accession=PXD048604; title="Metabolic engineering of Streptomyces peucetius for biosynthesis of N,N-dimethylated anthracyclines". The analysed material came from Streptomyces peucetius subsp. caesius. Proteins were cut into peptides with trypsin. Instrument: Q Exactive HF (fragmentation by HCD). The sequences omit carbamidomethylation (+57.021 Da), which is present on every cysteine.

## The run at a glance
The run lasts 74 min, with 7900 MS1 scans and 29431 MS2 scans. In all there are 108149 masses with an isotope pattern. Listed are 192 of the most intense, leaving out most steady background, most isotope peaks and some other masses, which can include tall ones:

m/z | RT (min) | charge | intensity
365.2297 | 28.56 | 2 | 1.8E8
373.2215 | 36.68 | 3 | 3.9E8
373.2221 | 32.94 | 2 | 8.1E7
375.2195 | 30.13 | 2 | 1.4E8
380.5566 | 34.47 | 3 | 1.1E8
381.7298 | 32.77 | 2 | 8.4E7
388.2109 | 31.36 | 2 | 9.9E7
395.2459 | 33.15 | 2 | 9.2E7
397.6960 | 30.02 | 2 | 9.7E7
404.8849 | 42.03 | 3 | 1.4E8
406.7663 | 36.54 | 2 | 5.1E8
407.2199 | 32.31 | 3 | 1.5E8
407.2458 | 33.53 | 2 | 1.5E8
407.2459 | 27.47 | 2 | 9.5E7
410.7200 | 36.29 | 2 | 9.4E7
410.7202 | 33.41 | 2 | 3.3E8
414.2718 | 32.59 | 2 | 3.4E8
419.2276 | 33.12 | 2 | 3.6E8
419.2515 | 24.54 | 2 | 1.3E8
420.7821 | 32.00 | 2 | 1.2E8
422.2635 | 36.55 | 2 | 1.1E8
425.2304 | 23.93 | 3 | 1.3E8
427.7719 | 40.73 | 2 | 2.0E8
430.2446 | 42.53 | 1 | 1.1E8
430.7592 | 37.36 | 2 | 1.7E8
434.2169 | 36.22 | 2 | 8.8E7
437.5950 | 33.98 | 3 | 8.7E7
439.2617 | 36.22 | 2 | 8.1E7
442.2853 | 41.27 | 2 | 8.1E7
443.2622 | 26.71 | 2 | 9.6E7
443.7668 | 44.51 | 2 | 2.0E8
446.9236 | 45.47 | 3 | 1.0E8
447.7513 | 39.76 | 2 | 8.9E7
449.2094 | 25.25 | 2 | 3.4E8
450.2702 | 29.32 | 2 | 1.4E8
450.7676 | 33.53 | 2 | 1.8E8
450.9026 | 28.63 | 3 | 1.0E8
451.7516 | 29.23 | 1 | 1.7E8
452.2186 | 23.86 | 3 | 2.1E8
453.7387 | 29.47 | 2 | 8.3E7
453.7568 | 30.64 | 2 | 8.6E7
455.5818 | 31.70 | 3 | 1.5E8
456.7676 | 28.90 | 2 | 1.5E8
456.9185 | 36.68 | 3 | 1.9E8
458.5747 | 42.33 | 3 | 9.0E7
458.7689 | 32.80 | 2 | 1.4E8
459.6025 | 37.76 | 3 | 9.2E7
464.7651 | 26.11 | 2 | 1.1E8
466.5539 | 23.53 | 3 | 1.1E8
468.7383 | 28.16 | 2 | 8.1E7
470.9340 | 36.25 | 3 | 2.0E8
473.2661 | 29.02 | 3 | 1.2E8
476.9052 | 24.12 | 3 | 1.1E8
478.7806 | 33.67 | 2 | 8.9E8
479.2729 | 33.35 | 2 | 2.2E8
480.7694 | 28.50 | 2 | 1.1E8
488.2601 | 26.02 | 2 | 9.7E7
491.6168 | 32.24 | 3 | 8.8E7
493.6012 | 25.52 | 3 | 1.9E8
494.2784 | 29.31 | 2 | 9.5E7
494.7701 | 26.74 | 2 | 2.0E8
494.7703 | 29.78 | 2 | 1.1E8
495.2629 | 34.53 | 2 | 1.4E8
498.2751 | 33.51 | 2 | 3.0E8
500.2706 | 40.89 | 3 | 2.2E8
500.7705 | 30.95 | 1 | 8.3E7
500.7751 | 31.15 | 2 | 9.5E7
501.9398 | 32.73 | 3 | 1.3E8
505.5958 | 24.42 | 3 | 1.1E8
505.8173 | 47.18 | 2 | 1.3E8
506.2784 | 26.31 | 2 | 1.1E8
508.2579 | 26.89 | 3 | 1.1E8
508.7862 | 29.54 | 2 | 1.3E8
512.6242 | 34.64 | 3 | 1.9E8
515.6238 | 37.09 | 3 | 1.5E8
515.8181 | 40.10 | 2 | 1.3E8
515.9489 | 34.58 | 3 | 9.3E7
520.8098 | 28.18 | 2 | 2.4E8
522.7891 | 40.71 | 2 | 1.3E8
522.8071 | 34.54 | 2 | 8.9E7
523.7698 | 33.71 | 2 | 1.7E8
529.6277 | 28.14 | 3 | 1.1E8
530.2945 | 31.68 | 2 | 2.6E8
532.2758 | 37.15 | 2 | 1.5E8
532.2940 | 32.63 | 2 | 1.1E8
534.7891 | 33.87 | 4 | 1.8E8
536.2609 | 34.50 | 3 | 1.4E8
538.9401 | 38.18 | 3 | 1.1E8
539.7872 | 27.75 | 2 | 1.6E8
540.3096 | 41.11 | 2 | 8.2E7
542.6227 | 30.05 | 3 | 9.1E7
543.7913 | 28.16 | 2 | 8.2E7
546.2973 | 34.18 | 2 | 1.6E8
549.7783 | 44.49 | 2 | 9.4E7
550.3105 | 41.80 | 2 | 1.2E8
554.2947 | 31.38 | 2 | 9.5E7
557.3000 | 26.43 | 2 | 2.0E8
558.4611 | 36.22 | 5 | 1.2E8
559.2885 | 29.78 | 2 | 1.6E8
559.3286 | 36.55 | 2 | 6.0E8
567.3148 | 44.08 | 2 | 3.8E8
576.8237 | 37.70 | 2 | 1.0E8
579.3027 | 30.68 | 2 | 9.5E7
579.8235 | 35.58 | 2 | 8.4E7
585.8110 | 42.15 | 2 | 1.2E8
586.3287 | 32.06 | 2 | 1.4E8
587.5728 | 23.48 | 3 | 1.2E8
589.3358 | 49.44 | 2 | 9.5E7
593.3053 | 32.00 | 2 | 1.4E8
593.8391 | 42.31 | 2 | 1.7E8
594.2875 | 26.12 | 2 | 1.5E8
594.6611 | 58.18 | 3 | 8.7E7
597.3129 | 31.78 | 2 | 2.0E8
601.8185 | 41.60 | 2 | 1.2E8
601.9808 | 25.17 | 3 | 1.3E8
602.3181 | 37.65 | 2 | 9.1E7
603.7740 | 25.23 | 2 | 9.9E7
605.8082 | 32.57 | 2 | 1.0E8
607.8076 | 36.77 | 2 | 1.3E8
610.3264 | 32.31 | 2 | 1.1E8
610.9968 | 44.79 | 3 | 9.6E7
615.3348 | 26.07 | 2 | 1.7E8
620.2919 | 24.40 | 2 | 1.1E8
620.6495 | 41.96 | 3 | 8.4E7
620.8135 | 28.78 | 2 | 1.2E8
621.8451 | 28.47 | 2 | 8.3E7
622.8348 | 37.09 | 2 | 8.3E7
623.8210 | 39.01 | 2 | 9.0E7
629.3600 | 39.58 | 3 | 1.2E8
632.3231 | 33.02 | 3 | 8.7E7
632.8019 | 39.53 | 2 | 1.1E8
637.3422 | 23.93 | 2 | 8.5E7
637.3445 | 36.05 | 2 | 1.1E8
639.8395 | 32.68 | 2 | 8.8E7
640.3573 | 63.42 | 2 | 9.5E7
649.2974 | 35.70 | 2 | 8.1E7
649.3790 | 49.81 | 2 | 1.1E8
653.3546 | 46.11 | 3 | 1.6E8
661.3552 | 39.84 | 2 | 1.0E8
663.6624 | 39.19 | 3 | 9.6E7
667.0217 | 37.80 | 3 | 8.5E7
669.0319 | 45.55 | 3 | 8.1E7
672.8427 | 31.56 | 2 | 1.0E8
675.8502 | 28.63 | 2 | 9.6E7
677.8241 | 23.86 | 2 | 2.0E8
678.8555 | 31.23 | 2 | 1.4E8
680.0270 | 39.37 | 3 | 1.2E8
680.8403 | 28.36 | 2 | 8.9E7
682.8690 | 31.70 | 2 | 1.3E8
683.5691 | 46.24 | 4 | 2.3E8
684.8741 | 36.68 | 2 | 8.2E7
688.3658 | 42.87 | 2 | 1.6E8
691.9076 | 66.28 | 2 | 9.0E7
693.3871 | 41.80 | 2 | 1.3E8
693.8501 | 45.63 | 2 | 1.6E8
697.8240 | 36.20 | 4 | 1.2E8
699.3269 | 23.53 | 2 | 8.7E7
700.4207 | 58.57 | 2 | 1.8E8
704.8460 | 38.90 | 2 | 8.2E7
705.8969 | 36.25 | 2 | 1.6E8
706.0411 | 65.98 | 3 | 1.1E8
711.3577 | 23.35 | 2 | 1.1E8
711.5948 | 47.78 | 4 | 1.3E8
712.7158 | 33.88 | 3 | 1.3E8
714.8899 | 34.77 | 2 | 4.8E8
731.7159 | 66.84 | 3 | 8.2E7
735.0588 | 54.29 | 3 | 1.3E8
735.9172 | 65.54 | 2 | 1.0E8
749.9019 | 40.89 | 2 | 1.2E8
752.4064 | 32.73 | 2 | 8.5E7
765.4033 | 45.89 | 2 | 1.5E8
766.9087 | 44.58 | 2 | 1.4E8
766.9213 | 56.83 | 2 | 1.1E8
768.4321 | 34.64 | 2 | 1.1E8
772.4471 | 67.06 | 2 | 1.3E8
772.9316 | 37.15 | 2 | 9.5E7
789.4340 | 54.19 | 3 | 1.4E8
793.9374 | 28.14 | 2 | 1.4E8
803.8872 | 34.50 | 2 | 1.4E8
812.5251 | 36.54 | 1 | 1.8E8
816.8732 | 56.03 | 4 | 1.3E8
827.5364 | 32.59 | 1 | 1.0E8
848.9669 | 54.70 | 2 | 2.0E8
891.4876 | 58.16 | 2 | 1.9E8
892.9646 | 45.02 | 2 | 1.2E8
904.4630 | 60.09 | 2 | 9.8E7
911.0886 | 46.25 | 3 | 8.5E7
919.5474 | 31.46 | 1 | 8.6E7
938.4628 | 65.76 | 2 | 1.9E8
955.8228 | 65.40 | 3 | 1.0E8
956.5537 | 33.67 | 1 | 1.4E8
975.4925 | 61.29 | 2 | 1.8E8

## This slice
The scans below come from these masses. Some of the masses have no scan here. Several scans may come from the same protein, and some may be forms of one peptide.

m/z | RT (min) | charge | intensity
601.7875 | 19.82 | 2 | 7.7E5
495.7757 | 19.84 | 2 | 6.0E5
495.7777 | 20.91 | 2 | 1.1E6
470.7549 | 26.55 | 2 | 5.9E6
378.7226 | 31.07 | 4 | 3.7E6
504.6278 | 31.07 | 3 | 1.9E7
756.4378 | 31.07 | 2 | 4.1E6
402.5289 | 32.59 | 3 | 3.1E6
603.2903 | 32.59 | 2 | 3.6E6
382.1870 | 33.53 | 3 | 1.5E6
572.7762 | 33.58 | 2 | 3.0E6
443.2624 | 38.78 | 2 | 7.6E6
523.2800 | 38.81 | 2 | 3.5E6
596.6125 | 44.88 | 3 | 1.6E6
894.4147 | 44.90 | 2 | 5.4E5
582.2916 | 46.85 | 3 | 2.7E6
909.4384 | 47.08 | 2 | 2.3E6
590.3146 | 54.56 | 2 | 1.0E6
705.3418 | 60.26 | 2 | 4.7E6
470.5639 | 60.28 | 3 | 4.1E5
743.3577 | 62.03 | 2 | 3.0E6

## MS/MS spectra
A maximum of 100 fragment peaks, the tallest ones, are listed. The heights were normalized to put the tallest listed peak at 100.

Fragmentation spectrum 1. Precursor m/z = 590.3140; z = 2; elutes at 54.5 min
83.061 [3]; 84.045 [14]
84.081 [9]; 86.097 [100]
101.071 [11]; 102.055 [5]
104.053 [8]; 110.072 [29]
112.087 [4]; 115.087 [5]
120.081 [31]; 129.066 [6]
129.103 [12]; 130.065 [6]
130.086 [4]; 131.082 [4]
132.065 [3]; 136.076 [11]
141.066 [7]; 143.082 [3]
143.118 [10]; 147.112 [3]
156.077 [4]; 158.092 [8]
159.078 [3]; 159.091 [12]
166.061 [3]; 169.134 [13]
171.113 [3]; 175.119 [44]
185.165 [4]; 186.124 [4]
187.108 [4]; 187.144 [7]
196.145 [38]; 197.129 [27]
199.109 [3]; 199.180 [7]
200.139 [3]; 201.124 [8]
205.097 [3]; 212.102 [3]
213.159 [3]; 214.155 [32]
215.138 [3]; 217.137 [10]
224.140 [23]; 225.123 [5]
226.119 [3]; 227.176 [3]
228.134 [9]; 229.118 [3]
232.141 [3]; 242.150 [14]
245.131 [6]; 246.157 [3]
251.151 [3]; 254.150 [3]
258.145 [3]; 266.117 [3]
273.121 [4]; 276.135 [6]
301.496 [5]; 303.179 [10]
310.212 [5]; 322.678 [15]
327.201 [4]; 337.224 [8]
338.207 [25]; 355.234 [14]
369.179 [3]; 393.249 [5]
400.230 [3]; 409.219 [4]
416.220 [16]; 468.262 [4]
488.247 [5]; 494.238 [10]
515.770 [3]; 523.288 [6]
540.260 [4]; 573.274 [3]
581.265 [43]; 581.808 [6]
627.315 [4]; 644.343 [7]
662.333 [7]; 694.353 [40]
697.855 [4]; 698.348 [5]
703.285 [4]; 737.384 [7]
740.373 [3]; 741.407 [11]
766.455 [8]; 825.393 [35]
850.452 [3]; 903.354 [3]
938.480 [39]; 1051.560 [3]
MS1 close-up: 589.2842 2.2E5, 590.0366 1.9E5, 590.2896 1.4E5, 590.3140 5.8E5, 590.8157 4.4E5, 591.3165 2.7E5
Candidate sequences: {"QLLMISGFDR": "99%"}
Protein: Aspartate--tRNA ligase (aspS, A0ABY6I8N6)
Marked peaks: 175.119 = y1 | 494.238 = y4 | 581.265 = y5 | 694.353 = y6 | 825.393 = y7 | 938.480 = y8 | 1051.560 = y9 | 242.150 = b2 | 355.234 = b3 | 158.092 = y1-NH3 | 273.121 = y2-NH3 | 224.140 = b2-H2O | 225.123 = b2-NH3 | 337.224 = b3-H2O | 338.207 = b3-NH3 | 468.262 = b4-H2O | 101.071 = a1 | 214.155 = a2 | 199.180 = int(LL-CO) | 201.124 = int(IS) | 205.097 = int(GF) | 217.137 = int(LM-CO) | 227.176 = int(LL) | 245.131 = int(LM) | 258.145 = int(ISG) | 84.045 = Q-NH3 immonium | 86.097 = L/I immonium | 104.053 = M immonium | 112.087 = R-NH3 immonium | 120.081 = F immonium

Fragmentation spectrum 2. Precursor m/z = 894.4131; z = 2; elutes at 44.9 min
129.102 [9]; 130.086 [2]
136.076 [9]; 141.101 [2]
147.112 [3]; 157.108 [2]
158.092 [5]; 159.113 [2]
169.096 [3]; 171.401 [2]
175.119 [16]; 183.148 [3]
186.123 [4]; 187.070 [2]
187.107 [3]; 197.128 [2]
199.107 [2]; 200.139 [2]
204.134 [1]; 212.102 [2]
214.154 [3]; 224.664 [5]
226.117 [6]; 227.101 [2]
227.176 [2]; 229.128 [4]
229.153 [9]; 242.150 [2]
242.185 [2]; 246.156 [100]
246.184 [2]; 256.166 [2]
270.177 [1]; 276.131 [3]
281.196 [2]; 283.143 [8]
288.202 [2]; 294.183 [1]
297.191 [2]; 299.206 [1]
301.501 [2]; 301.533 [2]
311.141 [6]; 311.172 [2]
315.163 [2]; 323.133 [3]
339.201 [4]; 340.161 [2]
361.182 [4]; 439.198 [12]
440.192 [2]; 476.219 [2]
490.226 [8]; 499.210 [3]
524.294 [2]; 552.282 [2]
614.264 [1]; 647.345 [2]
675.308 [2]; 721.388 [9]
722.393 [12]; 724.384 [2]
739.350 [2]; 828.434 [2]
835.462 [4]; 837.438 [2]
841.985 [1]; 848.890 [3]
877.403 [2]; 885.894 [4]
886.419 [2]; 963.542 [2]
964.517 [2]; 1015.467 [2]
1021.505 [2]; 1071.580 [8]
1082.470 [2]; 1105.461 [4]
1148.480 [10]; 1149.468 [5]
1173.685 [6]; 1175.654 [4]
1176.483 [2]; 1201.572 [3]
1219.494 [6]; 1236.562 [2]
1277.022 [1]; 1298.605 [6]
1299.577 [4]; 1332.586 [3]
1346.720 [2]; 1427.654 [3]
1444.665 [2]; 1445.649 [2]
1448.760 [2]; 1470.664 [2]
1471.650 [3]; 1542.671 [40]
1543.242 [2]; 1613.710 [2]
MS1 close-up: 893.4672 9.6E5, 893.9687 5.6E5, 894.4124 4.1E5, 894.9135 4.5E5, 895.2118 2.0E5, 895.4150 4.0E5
Candidate sequences: {"YFQIAPCFRDEDAR": "99%"}
Protein: Aspartate--tRNA ligase (aspS, A0ABY6I8N6)
Marked peaks: 175.119 = y1 | 246.156 = y2 | 361.182 = y3 | 490.226 = y4 | 1236.562 = y10 | 675.308 = y11++ | 739.350 = y12++ | 311.141 = b2 | 439.198 = b3 | 552.282 = b4 | 1298.605 = b10 | 1427.654 = b11 | 1542.671 = b12 | 1613.710 = b13 | 157.108 = y1-H2O | 158.092 = y1-NH3 | 229.128 = y2-NH3 | 1148.480 = y9-NH3 | 1332.586 = y11-NH3 | 283.143 = a2 | 885.894 = prec-NH3++ | 141.101 = int(AP-CO) | 169.096 = int(AP) | 187.070 = int(DA) | 214.154 = int(QI-CO) | 242.150 = int(QI) | 136.076 = Y immonium

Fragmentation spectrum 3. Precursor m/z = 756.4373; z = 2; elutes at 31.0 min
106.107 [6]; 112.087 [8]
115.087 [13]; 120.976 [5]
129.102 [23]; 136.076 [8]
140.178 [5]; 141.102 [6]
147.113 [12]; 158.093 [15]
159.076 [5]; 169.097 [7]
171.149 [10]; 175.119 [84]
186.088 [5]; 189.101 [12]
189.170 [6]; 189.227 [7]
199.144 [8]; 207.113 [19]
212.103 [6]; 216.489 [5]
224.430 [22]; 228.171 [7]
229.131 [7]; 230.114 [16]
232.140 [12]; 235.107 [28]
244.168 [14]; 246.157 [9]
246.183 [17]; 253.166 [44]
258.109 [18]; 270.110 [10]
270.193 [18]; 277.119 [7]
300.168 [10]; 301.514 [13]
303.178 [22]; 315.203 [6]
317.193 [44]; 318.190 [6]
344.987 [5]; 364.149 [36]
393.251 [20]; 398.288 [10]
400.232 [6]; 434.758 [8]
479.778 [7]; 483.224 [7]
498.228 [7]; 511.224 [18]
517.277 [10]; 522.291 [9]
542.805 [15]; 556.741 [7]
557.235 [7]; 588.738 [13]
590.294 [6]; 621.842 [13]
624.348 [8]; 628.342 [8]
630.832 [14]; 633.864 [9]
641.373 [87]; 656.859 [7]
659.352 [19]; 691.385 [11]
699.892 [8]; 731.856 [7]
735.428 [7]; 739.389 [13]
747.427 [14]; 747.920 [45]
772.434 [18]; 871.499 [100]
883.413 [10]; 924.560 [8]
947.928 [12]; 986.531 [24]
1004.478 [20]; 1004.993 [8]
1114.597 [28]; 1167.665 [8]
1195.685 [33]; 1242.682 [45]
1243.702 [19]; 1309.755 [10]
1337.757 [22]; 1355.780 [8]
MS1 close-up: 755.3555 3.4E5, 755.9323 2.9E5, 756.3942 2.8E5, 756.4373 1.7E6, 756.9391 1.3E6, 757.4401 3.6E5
Candidate sequences: {"IRKQDVIAAAEAAR": "99%"}
Marked peaks: 175.119 = y1 | 246.157 = y2 | 317.193 = y3 | 517.277 = y5 | 659.352 = y7 | 772.434 = y8 | 871.499 = y9 | 986.531 = y10 | 1114.597 = y11 | 1242.682 = y12 | 621.842 = y12++ | 699.892 = y13++ | 270.193 = b2 | 398.288 = b3 | 641.373 = b5 | 924.560 = b8 | 1195.685 = b11 | 633.864 = b12++ | 1337.757 = b13 | 158.093 = y1-NH3 | 229.131 = y2-NH3 | 300.168 = y3-NH3 | 691.385 = y13-NH3++ | 253.166 = b2-NH3 | 624.348 = b5-NH3 | 1309.755 = a13 | 747.427 = prec-H2O++ | 747.920 = prec-NH3++ | 112.087 = R-NH3 immonium

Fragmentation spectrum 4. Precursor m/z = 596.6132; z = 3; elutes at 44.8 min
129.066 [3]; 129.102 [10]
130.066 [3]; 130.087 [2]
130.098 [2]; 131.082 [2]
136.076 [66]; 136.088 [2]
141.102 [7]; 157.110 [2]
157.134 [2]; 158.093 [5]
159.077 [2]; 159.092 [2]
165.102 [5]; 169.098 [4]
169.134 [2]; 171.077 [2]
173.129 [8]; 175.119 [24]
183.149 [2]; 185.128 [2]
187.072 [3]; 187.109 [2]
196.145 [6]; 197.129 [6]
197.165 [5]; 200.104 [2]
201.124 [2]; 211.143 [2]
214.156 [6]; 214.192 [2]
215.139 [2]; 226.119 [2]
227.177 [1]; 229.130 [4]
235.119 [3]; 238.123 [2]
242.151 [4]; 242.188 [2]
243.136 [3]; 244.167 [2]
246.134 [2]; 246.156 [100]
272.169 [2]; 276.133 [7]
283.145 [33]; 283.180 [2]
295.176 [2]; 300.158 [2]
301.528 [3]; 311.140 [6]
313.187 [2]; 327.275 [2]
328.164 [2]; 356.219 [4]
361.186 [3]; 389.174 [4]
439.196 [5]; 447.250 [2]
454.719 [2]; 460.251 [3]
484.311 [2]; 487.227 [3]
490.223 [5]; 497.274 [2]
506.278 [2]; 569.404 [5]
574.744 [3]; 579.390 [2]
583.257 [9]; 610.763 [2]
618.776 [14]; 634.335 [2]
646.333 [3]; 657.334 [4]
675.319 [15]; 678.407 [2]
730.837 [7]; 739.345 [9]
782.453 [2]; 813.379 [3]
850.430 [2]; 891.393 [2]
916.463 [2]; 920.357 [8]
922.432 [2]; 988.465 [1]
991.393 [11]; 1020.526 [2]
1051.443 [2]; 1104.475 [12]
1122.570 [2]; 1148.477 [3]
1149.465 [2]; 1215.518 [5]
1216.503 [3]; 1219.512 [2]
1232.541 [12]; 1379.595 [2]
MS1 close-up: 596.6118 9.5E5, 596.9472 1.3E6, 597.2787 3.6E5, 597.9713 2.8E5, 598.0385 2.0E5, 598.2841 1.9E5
The same neutral mass as scan 2, at another charge and at about the same time. The peaks in common include that scan's b2, b3, y1, y2, y3, y4, y11++ and y12++.
Candidate sequences: {"YFQIAPCFRDEDAR": "99%"}
Protein: Aspartate--tRNA ligase (aspS, A0ABY6I8N6)
Marked peaks: 175.119 = y1 | 246.156 = y2 | 361.186 = y3 | 490.223 = y4 | 454.719 = y7++ | 583.257 = y9++ | 618.776 = y10++ | 675.319 = y11++ | 739.345 = y12++ | 311.140 = b2 | 439.196 = b3 | 157.110 = y1-H2O | 158.093 = y1-NH3 | 229.130 = y2-NH3 | 891.393 = y7-NH3 | 1051.443 = y8-NH3 | 1148.477 = y9-NH3 | 574.744 = y9-NH3++ | 1219.512 = y10-NH3 | 730.837 = y12-NH3++ | 283.145 = a2 | 141.102 = int(AP-CO) | 157.134 = int(IA-CO) | 159.077 = int(DA-CO) | 169.098 = int(AP) | 185.128 = int(IA) | 187.072 = int(DA) | 214.156 = int(QI-CO) | 242.151 = int(QI) | 276.133 = int(FQ) | 313.187 = int(QIA) | 136.076 = Y immonium

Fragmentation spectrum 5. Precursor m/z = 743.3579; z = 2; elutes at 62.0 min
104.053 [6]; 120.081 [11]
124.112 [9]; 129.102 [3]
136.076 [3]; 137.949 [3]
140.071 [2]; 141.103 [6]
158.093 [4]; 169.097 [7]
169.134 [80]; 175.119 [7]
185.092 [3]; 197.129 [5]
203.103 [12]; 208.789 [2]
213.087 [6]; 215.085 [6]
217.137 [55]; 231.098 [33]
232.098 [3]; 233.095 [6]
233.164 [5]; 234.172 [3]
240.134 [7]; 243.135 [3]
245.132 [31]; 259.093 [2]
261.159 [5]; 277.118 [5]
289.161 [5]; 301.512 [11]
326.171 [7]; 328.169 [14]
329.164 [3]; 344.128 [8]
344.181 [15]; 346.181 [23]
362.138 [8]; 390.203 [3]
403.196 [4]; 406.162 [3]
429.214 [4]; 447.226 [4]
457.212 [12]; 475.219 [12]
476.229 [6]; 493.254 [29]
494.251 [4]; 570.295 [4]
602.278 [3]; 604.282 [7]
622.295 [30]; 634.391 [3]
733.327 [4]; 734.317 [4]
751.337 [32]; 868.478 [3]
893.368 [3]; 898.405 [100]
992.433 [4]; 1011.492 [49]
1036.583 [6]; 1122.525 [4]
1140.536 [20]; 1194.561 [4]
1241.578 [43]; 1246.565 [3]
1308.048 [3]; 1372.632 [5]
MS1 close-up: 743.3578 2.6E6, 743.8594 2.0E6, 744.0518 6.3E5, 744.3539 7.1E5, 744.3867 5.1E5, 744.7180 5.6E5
Candidate sequences: {"LMTELFEEFGGGR": "50%", "LMTEIFEEFGGGR": "50%"}
Leucine and isoleucine cannot be told apart here.
Protein: Aspartate--tRNA ligase (aspS, A0ABY6I8N6)
Marked peaks, taking the likeliest candidate: 175.119 = y1 | 289.161 = y3 | 493.254 = y5 | 622.295 = y6 | 751.337 = y7 | 898.405 = y8 | 1011.492 = y9 | 1241.578 = y11 | 1372.632 = y12 | 245.132 = b2 | 346.181 = b3 | 475.219 = b4 | 1140.536 = b9 | 158.093 = y1-NH3 | 476.229 = y5-NH3 | 604.282 = y6-H2O | 733.327 = y7-H2O | 734.317 = y7-NH3 | 328.169 = b3-H2O | 457.212 = b4-H2O | 570.295 = b5-H2O | 1122.525 = b9-H2O | 217.137 = a2 | 447.226 = a4 | 203.103 = int(TE-CO) | 213.087 = int(TE-H2O) | 215.085 = int(MT-H2O) | 231.098 = int(TE) | 233.095 = int(MT) | 233.164 = int(LF-CO) | 243.135 = int(EL) | 259.093 = int(EE) | 261.159 = int(LF) | 277.118 = int(FE) | 326.171 = int(TEL-H2O) | 344.128 = int(MTE-H2O) | 344.181 = int(TEL) | 362.138 = int(MTE) | 390.203 = int(ELF) | 406.162 = int(FEE) | 104.053 = M immonium | 120.081 = F immonium

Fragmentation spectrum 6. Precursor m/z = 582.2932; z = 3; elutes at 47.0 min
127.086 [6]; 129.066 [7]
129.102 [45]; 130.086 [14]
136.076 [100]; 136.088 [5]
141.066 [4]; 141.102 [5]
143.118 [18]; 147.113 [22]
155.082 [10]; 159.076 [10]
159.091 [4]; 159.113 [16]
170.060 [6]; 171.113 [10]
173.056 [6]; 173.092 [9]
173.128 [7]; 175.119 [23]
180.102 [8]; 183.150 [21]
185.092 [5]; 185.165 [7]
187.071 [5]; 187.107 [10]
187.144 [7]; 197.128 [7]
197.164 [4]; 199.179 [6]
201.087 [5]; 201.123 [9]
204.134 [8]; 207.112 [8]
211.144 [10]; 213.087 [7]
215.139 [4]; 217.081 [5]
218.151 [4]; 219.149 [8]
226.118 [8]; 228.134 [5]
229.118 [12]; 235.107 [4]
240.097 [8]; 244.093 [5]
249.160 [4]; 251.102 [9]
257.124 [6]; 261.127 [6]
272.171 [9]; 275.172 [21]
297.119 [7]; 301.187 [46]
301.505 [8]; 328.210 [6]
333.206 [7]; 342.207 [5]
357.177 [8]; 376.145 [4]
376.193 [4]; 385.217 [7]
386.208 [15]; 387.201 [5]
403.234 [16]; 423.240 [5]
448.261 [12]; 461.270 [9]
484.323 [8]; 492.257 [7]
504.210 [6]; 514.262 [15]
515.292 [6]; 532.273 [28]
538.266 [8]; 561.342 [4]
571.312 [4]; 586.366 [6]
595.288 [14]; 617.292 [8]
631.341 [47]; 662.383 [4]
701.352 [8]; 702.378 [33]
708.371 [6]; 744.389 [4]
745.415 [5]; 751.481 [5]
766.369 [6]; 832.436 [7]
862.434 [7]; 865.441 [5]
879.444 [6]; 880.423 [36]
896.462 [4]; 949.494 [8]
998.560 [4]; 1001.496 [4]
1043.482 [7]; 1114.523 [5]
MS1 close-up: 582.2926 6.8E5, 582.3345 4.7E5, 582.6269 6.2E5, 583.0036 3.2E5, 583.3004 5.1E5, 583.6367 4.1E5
Candidate sequences: {"KFFDGLGDYAVEQGAK": "99%"}
Protein: Aspartate--tRNA ligase (aspS, A0ABY6I8N6)
Marked peaks: 147.113 = y1 | 218.151 = y2 | 275.172 = y3 | 403.234 = y4 | 532.273 = y5 | 631.341 = y6 | 702.378 = y7 | 865.441 = y8 | 423.240 = b3 | 538.266 = b4 | 595.288 = b5 | 708.371 = b6 | 880.423 = b8 | 1043.482 = b9 | 1114.523 = b10 | 129.102 = y1-H2O | 130.086 = y1-NH3 | 201.123 = y2-NH3 | 385.217 = y4-H2O | 386.208 = y4-NH3 | 514.262 = y5-H2O | 261.127 = b4-NH3++ | 228.134 = int(GLG) | 257.124 = int(QGA) | 357.177 = int(VEQ) | 136.076 = Y immonium

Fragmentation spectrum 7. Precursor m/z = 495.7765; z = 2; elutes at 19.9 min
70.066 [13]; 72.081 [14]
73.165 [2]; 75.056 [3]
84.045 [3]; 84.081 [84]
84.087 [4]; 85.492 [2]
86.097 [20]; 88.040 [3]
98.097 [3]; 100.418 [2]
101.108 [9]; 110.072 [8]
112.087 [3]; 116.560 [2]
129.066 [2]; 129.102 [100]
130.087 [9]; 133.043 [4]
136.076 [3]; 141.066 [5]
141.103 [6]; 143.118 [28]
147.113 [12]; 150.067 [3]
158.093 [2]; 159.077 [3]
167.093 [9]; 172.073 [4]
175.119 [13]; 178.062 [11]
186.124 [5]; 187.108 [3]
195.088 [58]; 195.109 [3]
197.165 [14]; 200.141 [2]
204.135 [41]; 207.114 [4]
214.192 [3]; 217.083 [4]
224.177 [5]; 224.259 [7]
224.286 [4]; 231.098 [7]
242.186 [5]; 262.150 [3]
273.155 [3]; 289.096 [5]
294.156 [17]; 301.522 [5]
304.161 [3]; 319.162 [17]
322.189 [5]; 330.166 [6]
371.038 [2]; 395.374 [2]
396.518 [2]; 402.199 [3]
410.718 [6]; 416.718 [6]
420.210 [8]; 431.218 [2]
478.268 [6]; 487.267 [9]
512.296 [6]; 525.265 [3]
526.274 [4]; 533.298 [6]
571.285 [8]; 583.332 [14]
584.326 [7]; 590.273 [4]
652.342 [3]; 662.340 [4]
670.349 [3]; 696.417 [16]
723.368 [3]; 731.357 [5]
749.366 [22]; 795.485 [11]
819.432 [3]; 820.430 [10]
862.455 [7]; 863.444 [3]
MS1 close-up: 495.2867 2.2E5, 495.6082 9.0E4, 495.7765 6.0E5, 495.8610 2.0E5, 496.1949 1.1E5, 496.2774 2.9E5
Candidate sequences: {"KISELTN[Deamidated]GK": "99%"}
Marked peaks: 147.113 = y1 | 204.135 = y2 | 319.162 = y3 | 420.210 = y4 | 533.298 = y5 | 662.340 = y6 | 749.366 = y7 | 862.455 = y8 | 242.186 = b2 | 129.102 = y1-H2O | 130.087 = y1-NH3 | 186.124 = y2-H2O | 187.108 = y2-NH3 | 402.199 = y4-H2O | 731.357 = y7-H2O | 224.177 = b2-H2O | 101.108 = a1 | 214.192 = a2 | 487.267 = prec-NH3++ | 330.166 = int(ISE) | 431.218 = int(SELT) | 84.045 = E-H2O immonium | 84.081 = K-NH3 immonium | 86.097 = L/I immonium

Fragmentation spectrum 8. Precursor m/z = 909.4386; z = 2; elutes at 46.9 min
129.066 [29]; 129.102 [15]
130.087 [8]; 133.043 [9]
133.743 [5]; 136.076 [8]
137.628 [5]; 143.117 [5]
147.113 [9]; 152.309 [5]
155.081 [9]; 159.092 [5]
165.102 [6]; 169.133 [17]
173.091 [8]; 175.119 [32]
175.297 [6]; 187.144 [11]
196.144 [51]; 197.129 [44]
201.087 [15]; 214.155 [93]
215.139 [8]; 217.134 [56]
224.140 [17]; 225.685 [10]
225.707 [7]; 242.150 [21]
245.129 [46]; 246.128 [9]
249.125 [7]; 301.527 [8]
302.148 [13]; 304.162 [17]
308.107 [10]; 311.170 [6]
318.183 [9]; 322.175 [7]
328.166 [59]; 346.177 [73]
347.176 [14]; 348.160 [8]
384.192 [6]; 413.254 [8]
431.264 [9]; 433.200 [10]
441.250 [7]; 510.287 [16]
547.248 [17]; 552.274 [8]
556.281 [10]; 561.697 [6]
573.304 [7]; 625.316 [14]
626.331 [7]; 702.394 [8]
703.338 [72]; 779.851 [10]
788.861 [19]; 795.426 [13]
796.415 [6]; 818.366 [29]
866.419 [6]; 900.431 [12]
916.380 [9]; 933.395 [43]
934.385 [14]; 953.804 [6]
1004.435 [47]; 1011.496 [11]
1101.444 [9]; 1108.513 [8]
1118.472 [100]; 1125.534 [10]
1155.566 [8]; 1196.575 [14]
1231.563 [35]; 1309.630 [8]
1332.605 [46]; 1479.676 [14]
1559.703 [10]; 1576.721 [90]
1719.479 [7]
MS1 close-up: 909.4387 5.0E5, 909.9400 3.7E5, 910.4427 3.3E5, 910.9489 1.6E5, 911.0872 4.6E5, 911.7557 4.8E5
Candidate sequences: {"QIPFTINADDGVNEER": "99%"}
Protein: Aspartate--tRNA ligase (aspS, A0ABY6I8N6)
Marked peaks: 175.119 = y1 | 304.162 = y2 | 433.200 = y3 | 547.248 = y4 | 703.338 = y6 | 818.366 = y7 | 933.395 = y8 | 1004.435 = y9 | 1118.472 = y10 | 1231.563 = y11 | 1332.605 = y12 | 1479.676 = y13 | 1576.721 = y14 | 788.861 = y14++ | 242.150 = b2 | 1101.444 = y10-NH3 | 1559.703 = y14-NH3 | 224.140 = b2-H2O | 322.175 = b3-NH3 | 214.155 = a2 | 900.431 = prec-H2O++ | 187.144 = int(TI-CO) | 197.129 = int(TI-H2O) | 215.139 = int(TI) | 217.134 = int(PF-CO) | 245.129 = int(PF) | 249.125 = int(FT) | 328.166 = int(PFT-H2O) | 346.177 = int(PFT) | 573.304 = int(PFTIN)

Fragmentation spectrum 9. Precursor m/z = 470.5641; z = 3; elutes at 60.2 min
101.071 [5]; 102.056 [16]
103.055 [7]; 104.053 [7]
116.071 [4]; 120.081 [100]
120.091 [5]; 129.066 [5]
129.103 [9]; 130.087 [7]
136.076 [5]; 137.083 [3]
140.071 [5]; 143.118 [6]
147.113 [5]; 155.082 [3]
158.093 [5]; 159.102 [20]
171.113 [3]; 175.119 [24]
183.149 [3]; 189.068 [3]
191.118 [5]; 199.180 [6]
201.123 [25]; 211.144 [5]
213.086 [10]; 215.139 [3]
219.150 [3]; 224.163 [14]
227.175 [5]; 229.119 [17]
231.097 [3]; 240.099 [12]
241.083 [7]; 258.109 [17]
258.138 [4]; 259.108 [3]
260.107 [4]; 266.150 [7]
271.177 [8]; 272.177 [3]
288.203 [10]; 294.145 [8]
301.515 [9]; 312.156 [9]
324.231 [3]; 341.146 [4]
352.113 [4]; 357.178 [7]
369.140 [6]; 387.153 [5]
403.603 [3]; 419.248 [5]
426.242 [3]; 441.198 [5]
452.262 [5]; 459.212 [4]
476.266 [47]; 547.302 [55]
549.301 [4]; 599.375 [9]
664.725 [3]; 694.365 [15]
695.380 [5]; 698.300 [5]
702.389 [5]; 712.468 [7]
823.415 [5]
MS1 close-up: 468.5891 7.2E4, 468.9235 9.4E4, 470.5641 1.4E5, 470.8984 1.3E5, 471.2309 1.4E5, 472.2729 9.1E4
Candidate sequences: {"ETVEQEFAGMLR": "99%"}
Protein: Aspartate--tRNA ligase (aspS, A0ABY6I8N6)
Marked peaks: 175.119 = y1 | 288.203 = y2 | 419.248 = y3 | 476.266 = y4 | 547.302 = y5 | 694.365 = y6 | 823.415 = y7 | 231.097 = b2 | 459.212 = b4 | 158.093 = y1-NH3 | 271.177 = y2-NH3 | 213.086 = b2-H2O | 312.156 = b3-H2O | 441.198 = b4-H2O | 698.300 = b6-H2O | 102.056 = a1 | 129.066 = int(AG) | 189.068 = int(GM) | 201.123 = int(TV) | 229.119 = int(VE) | 240.099 = int(EQ-H2O) | 258.109 = int(EQ) | 260.107 = int(AGM) | 357.178 = int(VEQ) | 369.140 = int(EQE-H2O) | 387.153 = int(EQE) | 101.071 = Q immonium | 104.053 = M immonium | 120.081 = F immonium

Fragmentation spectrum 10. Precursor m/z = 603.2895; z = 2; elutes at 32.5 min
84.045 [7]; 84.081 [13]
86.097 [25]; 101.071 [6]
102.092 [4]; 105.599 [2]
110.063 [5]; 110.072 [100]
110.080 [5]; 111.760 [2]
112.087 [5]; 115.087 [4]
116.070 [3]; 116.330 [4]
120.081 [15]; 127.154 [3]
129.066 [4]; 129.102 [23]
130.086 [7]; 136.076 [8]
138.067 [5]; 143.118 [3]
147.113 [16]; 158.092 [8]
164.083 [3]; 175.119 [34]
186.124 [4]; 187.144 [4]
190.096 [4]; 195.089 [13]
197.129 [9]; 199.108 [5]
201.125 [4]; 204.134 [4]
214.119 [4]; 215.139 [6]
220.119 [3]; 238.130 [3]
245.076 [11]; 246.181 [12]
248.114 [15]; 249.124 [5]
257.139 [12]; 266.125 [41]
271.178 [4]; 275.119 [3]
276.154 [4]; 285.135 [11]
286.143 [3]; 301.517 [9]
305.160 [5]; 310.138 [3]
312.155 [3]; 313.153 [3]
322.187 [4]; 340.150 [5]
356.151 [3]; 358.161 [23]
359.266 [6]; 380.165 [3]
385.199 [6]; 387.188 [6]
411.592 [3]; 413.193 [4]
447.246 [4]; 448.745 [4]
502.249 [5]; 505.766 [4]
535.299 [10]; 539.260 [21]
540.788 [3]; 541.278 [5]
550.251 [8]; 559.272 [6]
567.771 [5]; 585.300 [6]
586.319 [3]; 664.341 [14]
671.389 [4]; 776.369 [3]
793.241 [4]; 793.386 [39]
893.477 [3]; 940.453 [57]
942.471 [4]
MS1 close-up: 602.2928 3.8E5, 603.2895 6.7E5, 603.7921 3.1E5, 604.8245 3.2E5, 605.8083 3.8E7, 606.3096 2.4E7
Candidate sequences: {"AGHFEENVFR": "99%"}
Protein: Aspartate--tRNA ligase (aspS, A0ABY6I8N6)
Marked peaks: 175.119 = y1 | 322.187 = y2 | 535.299 = y4 | 664.341 = y5 | 793.386 = y6 | 940.453 = y7 | 539.260 = y8++ | 567.771 = y9++ | 129.066 = b2 | 266.125 = b3 | 413.193 = b4 | 158.092 = y1-NH3 | 305.160 = y2-NH3 | 248.114 = b3-H2O | 101.071 = a2 | 238.130 = a3 | 385.199 = a4 | 186.124 = int(NV-CO) | 195.089 = int(GH) | 214.119 = int(NV) | 257.139 = int(HF-CO) | 285.135 = int(HF) | 84.045 = E-H2O immonium | 110.072 = H immonium | 112.087 = R-NH3 immonium | 120.081 = F immonium

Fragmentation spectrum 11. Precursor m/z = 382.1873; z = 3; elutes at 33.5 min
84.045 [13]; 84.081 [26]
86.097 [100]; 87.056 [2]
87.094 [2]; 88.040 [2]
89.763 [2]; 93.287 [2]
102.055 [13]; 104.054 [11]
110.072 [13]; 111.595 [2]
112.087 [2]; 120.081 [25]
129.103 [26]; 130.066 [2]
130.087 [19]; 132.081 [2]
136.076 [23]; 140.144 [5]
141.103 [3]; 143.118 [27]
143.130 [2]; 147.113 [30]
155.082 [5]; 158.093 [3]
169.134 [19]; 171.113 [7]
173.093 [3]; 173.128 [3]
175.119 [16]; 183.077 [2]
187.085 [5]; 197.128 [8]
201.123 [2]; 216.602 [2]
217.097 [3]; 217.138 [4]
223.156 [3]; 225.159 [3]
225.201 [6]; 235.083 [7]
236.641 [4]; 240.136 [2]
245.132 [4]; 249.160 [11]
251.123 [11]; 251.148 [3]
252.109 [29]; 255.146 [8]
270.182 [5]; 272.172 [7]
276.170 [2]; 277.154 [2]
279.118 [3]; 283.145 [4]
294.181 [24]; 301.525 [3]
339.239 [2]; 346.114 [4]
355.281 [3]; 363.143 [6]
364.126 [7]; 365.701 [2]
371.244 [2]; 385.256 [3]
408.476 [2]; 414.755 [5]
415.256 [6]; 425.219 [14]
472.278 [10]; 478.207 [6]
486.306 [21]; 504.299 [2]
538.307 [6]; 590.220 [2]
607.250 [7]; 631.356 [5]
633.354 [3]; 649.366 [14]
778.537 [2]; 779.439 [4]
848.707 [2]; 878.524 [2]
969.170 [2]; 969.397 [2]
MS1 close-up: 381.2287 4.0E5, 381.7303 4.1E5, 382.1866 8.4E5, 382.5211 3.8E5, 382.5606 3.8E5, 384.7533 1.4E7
Candidate sequences: {"NHEPEIMFK": "99%"}
Protein: Aspartate--tRNA ligase (aspS, A0ABY6I8N6)
Marked peaks: 147.113 = y1 | 294.181 = y2 | 425.219 = y3 | 538.307 = y4 | 252.109 = b2 | 478.207 = b4 | 607.250 = b5 | 129.103 = y1-H2O | 130.087 = y1-NH3 | 276.170 = y2-H2O | 277.154 = y2-NH3 | 235.083 = b2-NH3 | 363.143 = b3-H2O | 364.126 = b3-NH3 | 590.220 = b5-NH3 | 87.056 = a1 | 217.138 = int(IM-CO) | 245.132 = int(IM) | 251.123 = int(MF-CO) | 279.118 = int(MF) | 84.045 = E-H2O immonium | 84.081 = K-NH3 immonium | 86.097 = L/I immonium | 102.055 = E immonium | 104.054 = M immonium | 110.072 = H immonium | 120.081 = F immonium

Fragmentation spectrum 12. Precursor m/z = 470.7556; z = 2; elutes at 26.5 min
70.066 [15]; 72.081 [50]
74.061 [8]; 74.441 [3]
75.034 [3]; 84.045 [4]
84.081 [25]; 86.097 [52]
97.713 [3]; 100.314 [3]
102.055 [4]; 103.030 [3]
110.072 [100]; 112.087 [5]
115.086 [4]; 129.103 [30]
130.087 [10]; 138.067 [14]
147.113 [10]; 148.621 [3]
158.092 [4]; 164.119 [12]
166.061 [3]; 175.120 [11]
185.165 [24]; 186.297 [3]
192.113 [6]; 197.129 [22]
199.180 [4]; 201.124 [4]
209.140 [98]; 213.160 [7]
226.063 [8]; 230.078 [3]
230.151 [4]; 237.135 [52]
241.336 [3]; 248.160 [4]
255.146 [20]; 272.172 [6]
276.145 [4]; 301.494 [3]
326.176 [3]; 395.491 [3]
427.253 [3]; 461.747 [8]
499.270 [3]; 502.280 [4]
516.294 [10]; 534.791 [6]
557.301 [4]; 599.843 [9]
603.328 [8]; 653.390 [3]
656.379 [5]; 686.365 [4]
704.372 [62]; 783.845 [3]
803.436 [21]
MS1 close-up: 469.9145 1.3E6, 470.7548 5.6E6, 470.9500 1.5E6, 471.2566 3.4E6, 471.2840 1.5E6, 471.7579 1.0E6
Candidate sequences: {"HVTSPFPR": "99%"}
Protein: Aspartate--tRNA ligase (aspS, A0ABY6I8N6)
Marked peaks: 175.120 = y1 | 272.172 = y2 | 516.294 = y4 | 603.328 = y5 | 704.372 = y6 | 803.436 = y7 | 237.135 = b2 | 158.092 = y1-NH3 | 255.146 = y2-NH3 | 499.270 = y4-NH3 | 686.365 = y6-H2O | 209.140 = a2 | 461.747 = prec-H2O++ | 201.124 = int(VT) | 70.066 = P immonium | 72.081 = V immonium | 74.061 = T immonium | 110.072 = H immonium | 112.087 = R-NH3 immonium

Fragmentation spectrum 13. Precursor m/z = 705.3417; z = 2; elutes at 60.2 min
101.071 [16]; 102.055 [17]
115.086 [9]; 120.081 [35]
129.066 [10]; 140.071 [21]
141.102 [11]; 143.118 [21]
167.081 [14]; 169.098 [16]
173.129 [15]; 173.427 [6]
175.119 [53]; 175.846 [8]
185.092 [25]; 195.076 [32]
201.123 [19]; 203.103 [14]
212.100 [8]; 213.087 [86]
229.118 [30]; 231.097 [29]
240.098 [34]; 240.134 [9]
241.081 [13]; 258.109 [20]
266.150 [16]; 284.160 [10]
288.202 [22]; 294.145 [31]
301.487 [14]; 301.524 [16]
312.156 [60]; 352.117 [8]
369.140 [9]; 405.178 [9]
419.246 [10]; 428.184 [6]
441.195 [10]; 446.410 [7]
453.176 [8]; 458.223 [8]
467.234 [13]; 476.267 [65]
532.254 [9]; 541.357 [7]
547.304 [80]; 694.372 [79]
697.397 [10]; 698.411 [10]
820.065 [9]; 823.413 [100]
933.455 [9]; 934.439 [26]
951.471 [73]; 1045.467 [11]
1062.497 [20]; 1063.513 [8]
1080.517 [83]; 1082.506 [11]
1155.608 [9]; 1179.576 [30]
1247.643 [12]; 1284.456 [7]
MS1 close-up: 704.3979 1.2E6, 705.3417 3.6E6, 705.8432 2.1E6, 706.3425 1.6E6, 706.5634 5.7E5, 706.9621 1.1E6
The same neutral mass as scan 9, in a different charge state and at about the same time. The peaks in common include that scan's b2, y1, y2, y3, y4, y5, y6 and y7.
Candidate sequences: {"ETVEQEFAGMLR": "99%"}
Protein: Aspartate--tRNA ligase (aspS, A0ABY6I8N6)
Marked peaks: 175.119 = y1 | 288.202 = y2 | 419.246 = y3 | 476.267 = y4 | 547.304 = y5 | 694.372 = y6 | 823.413 = y7 | 951.471 = y8 | 1080.517 = y9 | 1179.576 = y10 | 231.097 = b2 | 933.455 = y8-H2O | 934.439 = y8-NH3 | 467.234 = y8-H2O++ | 1062.497 = y9-H2O | 532.254 = y9-NH3++ | 213.087 = b2-H2O | 312.156 = b3-H2O | 441.195 = b4-H2O | 102.055 = a1 | 203.103 = a2 | 129.066 = int(AG) | 173.129 = int(TV-CO) | 201.123 = int(TV) | 229.118 = int(VE) | 240.098 = int(EQ-H2O) | 258.109 = int(EQ) | 405.178 = int(QEF) | 458.223 = int(TVEQ) | 101.071 = Q immonium | 120.081 = F immonium

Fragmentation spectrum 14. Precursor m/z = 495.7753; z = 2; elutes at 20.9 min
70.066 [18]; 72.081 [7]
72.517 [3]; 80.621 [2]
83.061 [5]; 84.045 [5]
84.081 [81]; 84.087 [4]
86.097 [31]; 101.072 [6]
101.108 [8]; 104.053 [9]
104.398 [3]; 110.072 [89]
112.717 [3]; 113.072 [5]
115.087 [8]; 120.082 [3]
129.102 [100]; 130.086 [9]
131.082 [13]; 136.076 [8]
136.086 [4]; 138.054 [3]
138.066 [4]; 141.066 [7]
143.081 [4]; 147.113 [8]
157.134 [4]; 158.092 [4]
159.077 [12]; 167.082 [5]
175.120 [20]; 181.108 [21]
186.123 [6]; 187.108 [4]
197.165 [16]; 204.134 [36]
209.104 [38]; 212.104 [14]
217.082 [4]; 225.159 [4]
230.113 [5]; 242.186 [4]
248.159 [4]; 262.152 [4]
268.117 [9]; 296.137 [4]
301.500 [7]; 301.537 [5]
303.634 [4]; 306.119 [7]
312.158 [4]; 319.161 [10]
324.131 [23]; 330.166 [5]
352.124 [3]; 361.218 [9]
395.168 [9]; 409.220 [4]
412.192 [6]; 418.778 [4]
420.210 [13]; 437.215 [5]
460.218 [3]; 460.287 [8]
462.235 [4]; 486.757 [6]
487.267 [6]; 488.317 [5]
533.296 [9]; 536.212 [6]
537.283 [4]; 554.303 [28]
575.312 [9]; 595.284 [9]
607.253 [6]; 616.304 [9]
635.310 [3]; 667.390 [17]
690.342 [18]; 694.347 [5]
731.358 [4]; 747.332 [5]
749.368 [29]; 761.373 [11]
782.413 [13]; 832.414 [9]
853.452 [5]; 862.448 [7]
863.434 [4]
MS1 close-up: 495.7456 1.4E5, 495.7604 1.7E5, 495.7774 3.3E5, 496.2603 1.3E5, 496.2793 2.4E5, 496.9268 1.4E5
The same precursor as scan 7. Shared peaks include scan 7's b2, y1, y2, y3, y4, y5, y7 and y8.
Candidate sequences: {"KISELTN[Deamidated]GK": "90%"}
Marked peaks: 147.113 = y1 | 204.134 = y2 | 319.161 = y3 | 420.210 = y4 | 533.296 = y5 | 749.368 = y7 | 862.448 = y8 | 242.186 = b2 | 129.102 = y1-H2O | 130.086 = y1-NH3 | 186.123 = y2-H2O | 187.108 = y2-NH3 | 731.358 = y7-H2O | 225.159 = b2-NH3 | 101.108 = a1 | 487.267 = prec-NH3++ | 84.045 = E-H2O immonium | 84.081 = K-NH3 immonium | 86.097 = L/I immonium

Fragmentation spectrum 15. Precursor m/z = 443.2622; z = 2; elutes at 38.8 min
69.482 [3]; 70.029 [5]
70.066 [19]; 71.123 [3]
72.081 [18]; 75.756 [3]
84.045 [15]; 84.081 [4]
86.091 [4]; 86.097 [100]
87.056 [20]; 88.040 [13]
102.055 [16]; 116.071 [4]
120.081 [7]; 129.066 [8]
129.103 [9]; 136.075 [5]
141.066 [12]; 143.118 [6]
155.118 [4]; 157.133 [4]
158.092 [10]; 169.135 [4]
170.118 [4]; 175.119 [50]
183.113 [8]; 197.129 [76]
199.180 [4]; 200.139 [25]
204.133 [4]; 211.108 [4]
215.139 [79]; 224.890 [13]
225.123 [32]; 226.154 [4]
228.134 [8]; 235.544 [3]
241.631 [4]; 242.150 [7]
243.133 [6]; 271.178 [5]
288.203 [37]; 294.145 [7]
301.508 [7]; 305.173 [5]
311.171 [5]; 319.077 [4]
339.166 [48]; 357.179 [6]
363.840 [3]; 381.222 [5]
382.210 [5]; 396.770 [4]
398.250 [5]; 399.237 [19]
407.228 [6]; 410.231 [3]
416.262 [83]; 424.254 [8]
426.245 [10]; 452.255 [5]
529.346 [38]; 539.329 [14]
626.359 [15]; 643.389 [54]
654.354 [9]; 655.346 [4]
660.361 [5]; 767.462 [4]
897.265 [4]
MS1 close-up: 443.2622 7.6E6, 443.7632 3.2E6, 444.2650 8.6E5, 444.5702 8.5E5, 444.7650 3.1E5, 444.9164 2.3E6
Candidate sequences: {"ELNLQLR": "50%", "ELNIQLR": "50%"}
Leucine and isoleucine cannot be told apart here.
Protein: Aspartate--tRNA ligase (aspS, A0ABY6I8N6)
Marked peaks, taking the likeliest candidate: 175.119 = y1 | 288.203 = y2 | 416.262 = y3 | 529.346 = y4 | 643.389 = y5 | 243.133 = b2 | 357.179 = b3 | 158.092 = y1-NH3 | 271.178 = y2-NH3 | 398.250 = y3-H2O | 399.237 = y3-NH3 | 626.359 = y5-NH3 | 225.123 = b2-H2O | 339.166 = b3-H2O | 452.255 = b4-H2O | 102.055 = a1 | 215.139 = a2 | 200.139 = int(LN-CO) | 228.134 = int(LN) | 242.150 = int(LQ) | 84.045 = E-H2O immonium | 86.097 = L/I immonium | 87.056 = N immonium

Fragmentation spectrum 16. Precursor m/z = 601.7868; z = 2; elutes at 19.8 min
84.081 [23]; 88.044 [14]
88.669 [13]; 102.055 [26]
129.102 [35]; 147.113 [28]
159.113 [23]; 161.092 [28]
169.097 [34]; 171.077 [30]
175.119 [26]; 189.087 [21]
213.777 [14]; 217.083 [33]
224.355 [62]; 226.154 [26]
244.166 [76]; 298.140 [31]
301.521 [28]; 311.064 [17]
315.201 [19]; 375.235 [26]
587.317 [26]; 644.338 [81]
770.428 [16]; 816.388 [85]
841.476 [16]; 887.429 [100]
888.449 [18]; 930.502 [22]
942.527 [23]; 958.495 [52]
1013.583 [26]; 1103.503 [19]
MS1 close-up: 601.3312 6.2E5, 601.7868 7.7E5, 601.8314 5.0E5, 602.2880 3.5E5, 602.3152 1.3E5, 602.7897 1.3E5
Candidate sequences: {"VSEAGDGPDTVR": "99%"}
Protein: DUF5998 family protein (OGH68_27925, A0ABY6IG50)
Marked peaks: 175.119 = y1 | 375.235 = y3 | 587.317 = y5 | 644.338 = y6 | 816.388 = y8 | 887.429 = y9 | 1103.503 = y11 | 169.097 = b2-H2O | 298.140 = b3-H2O | 159.113 = a2 | 189.087 = int(SE-CO) | 217.083 = int(SE) | 102.055 = E immonium

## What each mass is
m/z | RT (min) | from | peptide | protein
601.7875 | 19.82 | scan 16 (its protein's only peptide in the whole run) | VSEAGDGPDTVR | DUF5998 family protein (A0ABY6IG50) (rests on one peptide)
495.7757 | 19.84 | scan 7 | KISELTN[Deamidated]GK | -
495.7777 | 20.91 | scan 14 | KISELTN[Deamidated]GK | -
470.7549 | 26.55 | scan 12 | HVTSPFPR | aspS
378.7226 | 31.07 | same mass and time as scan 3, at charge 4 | IRKQDVIAAAEAAR | -
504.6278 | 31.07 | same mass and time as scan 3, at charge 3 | IRKQDVIAAAEAAR | -
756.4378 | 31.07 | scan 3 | IRKQDVIAAAEAAR | -
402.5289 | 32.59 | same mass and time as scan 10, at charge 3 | AGHFEENVFR | aspS
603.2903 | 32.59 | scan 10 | AGHFEENVFR | aspS
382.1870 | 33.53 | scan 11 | NHEPEIMFK | aspS
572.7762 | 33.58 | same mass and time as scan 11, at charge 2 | NHEPEIMFK | aspS
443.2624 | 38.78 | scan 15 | ELNLQLR (I or L uncertain) | aspS
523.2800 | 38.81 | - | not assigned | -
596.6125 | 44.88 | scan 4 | YFQIAPCFRDEDAR | aspS
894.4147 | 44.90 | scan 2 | YFQIAPCFRDEDAR | aspS
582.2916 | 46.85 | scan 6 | KFFDGLGDYAVEQGAK | aspS
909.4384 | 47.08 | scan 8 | QIPFTINADDGVNEER | aspS
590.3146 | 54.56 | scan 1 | QLLMISGFDR | aspS
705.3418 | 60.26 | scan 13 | ETVEQEFAGMLR | aspS
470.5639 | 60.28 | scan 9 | ETVEQEFAGMLR | aspS
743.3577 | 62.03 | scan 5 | LMTELFEEFGGGR (I or L uncertain) | aspS

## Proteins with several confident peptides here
- Scans 1, 2, 4, 5, 6, 8, 9, 10, 11, 12, 13 and 15: 10 peptides of Aspartate--tRNA ligase (aspS, A0ABY6I8N6). These scans cover residues 109-124, 203-226, 256-276, 333-348, 414-423, 488-496, 506-517 and 576-582 of its 590 residues.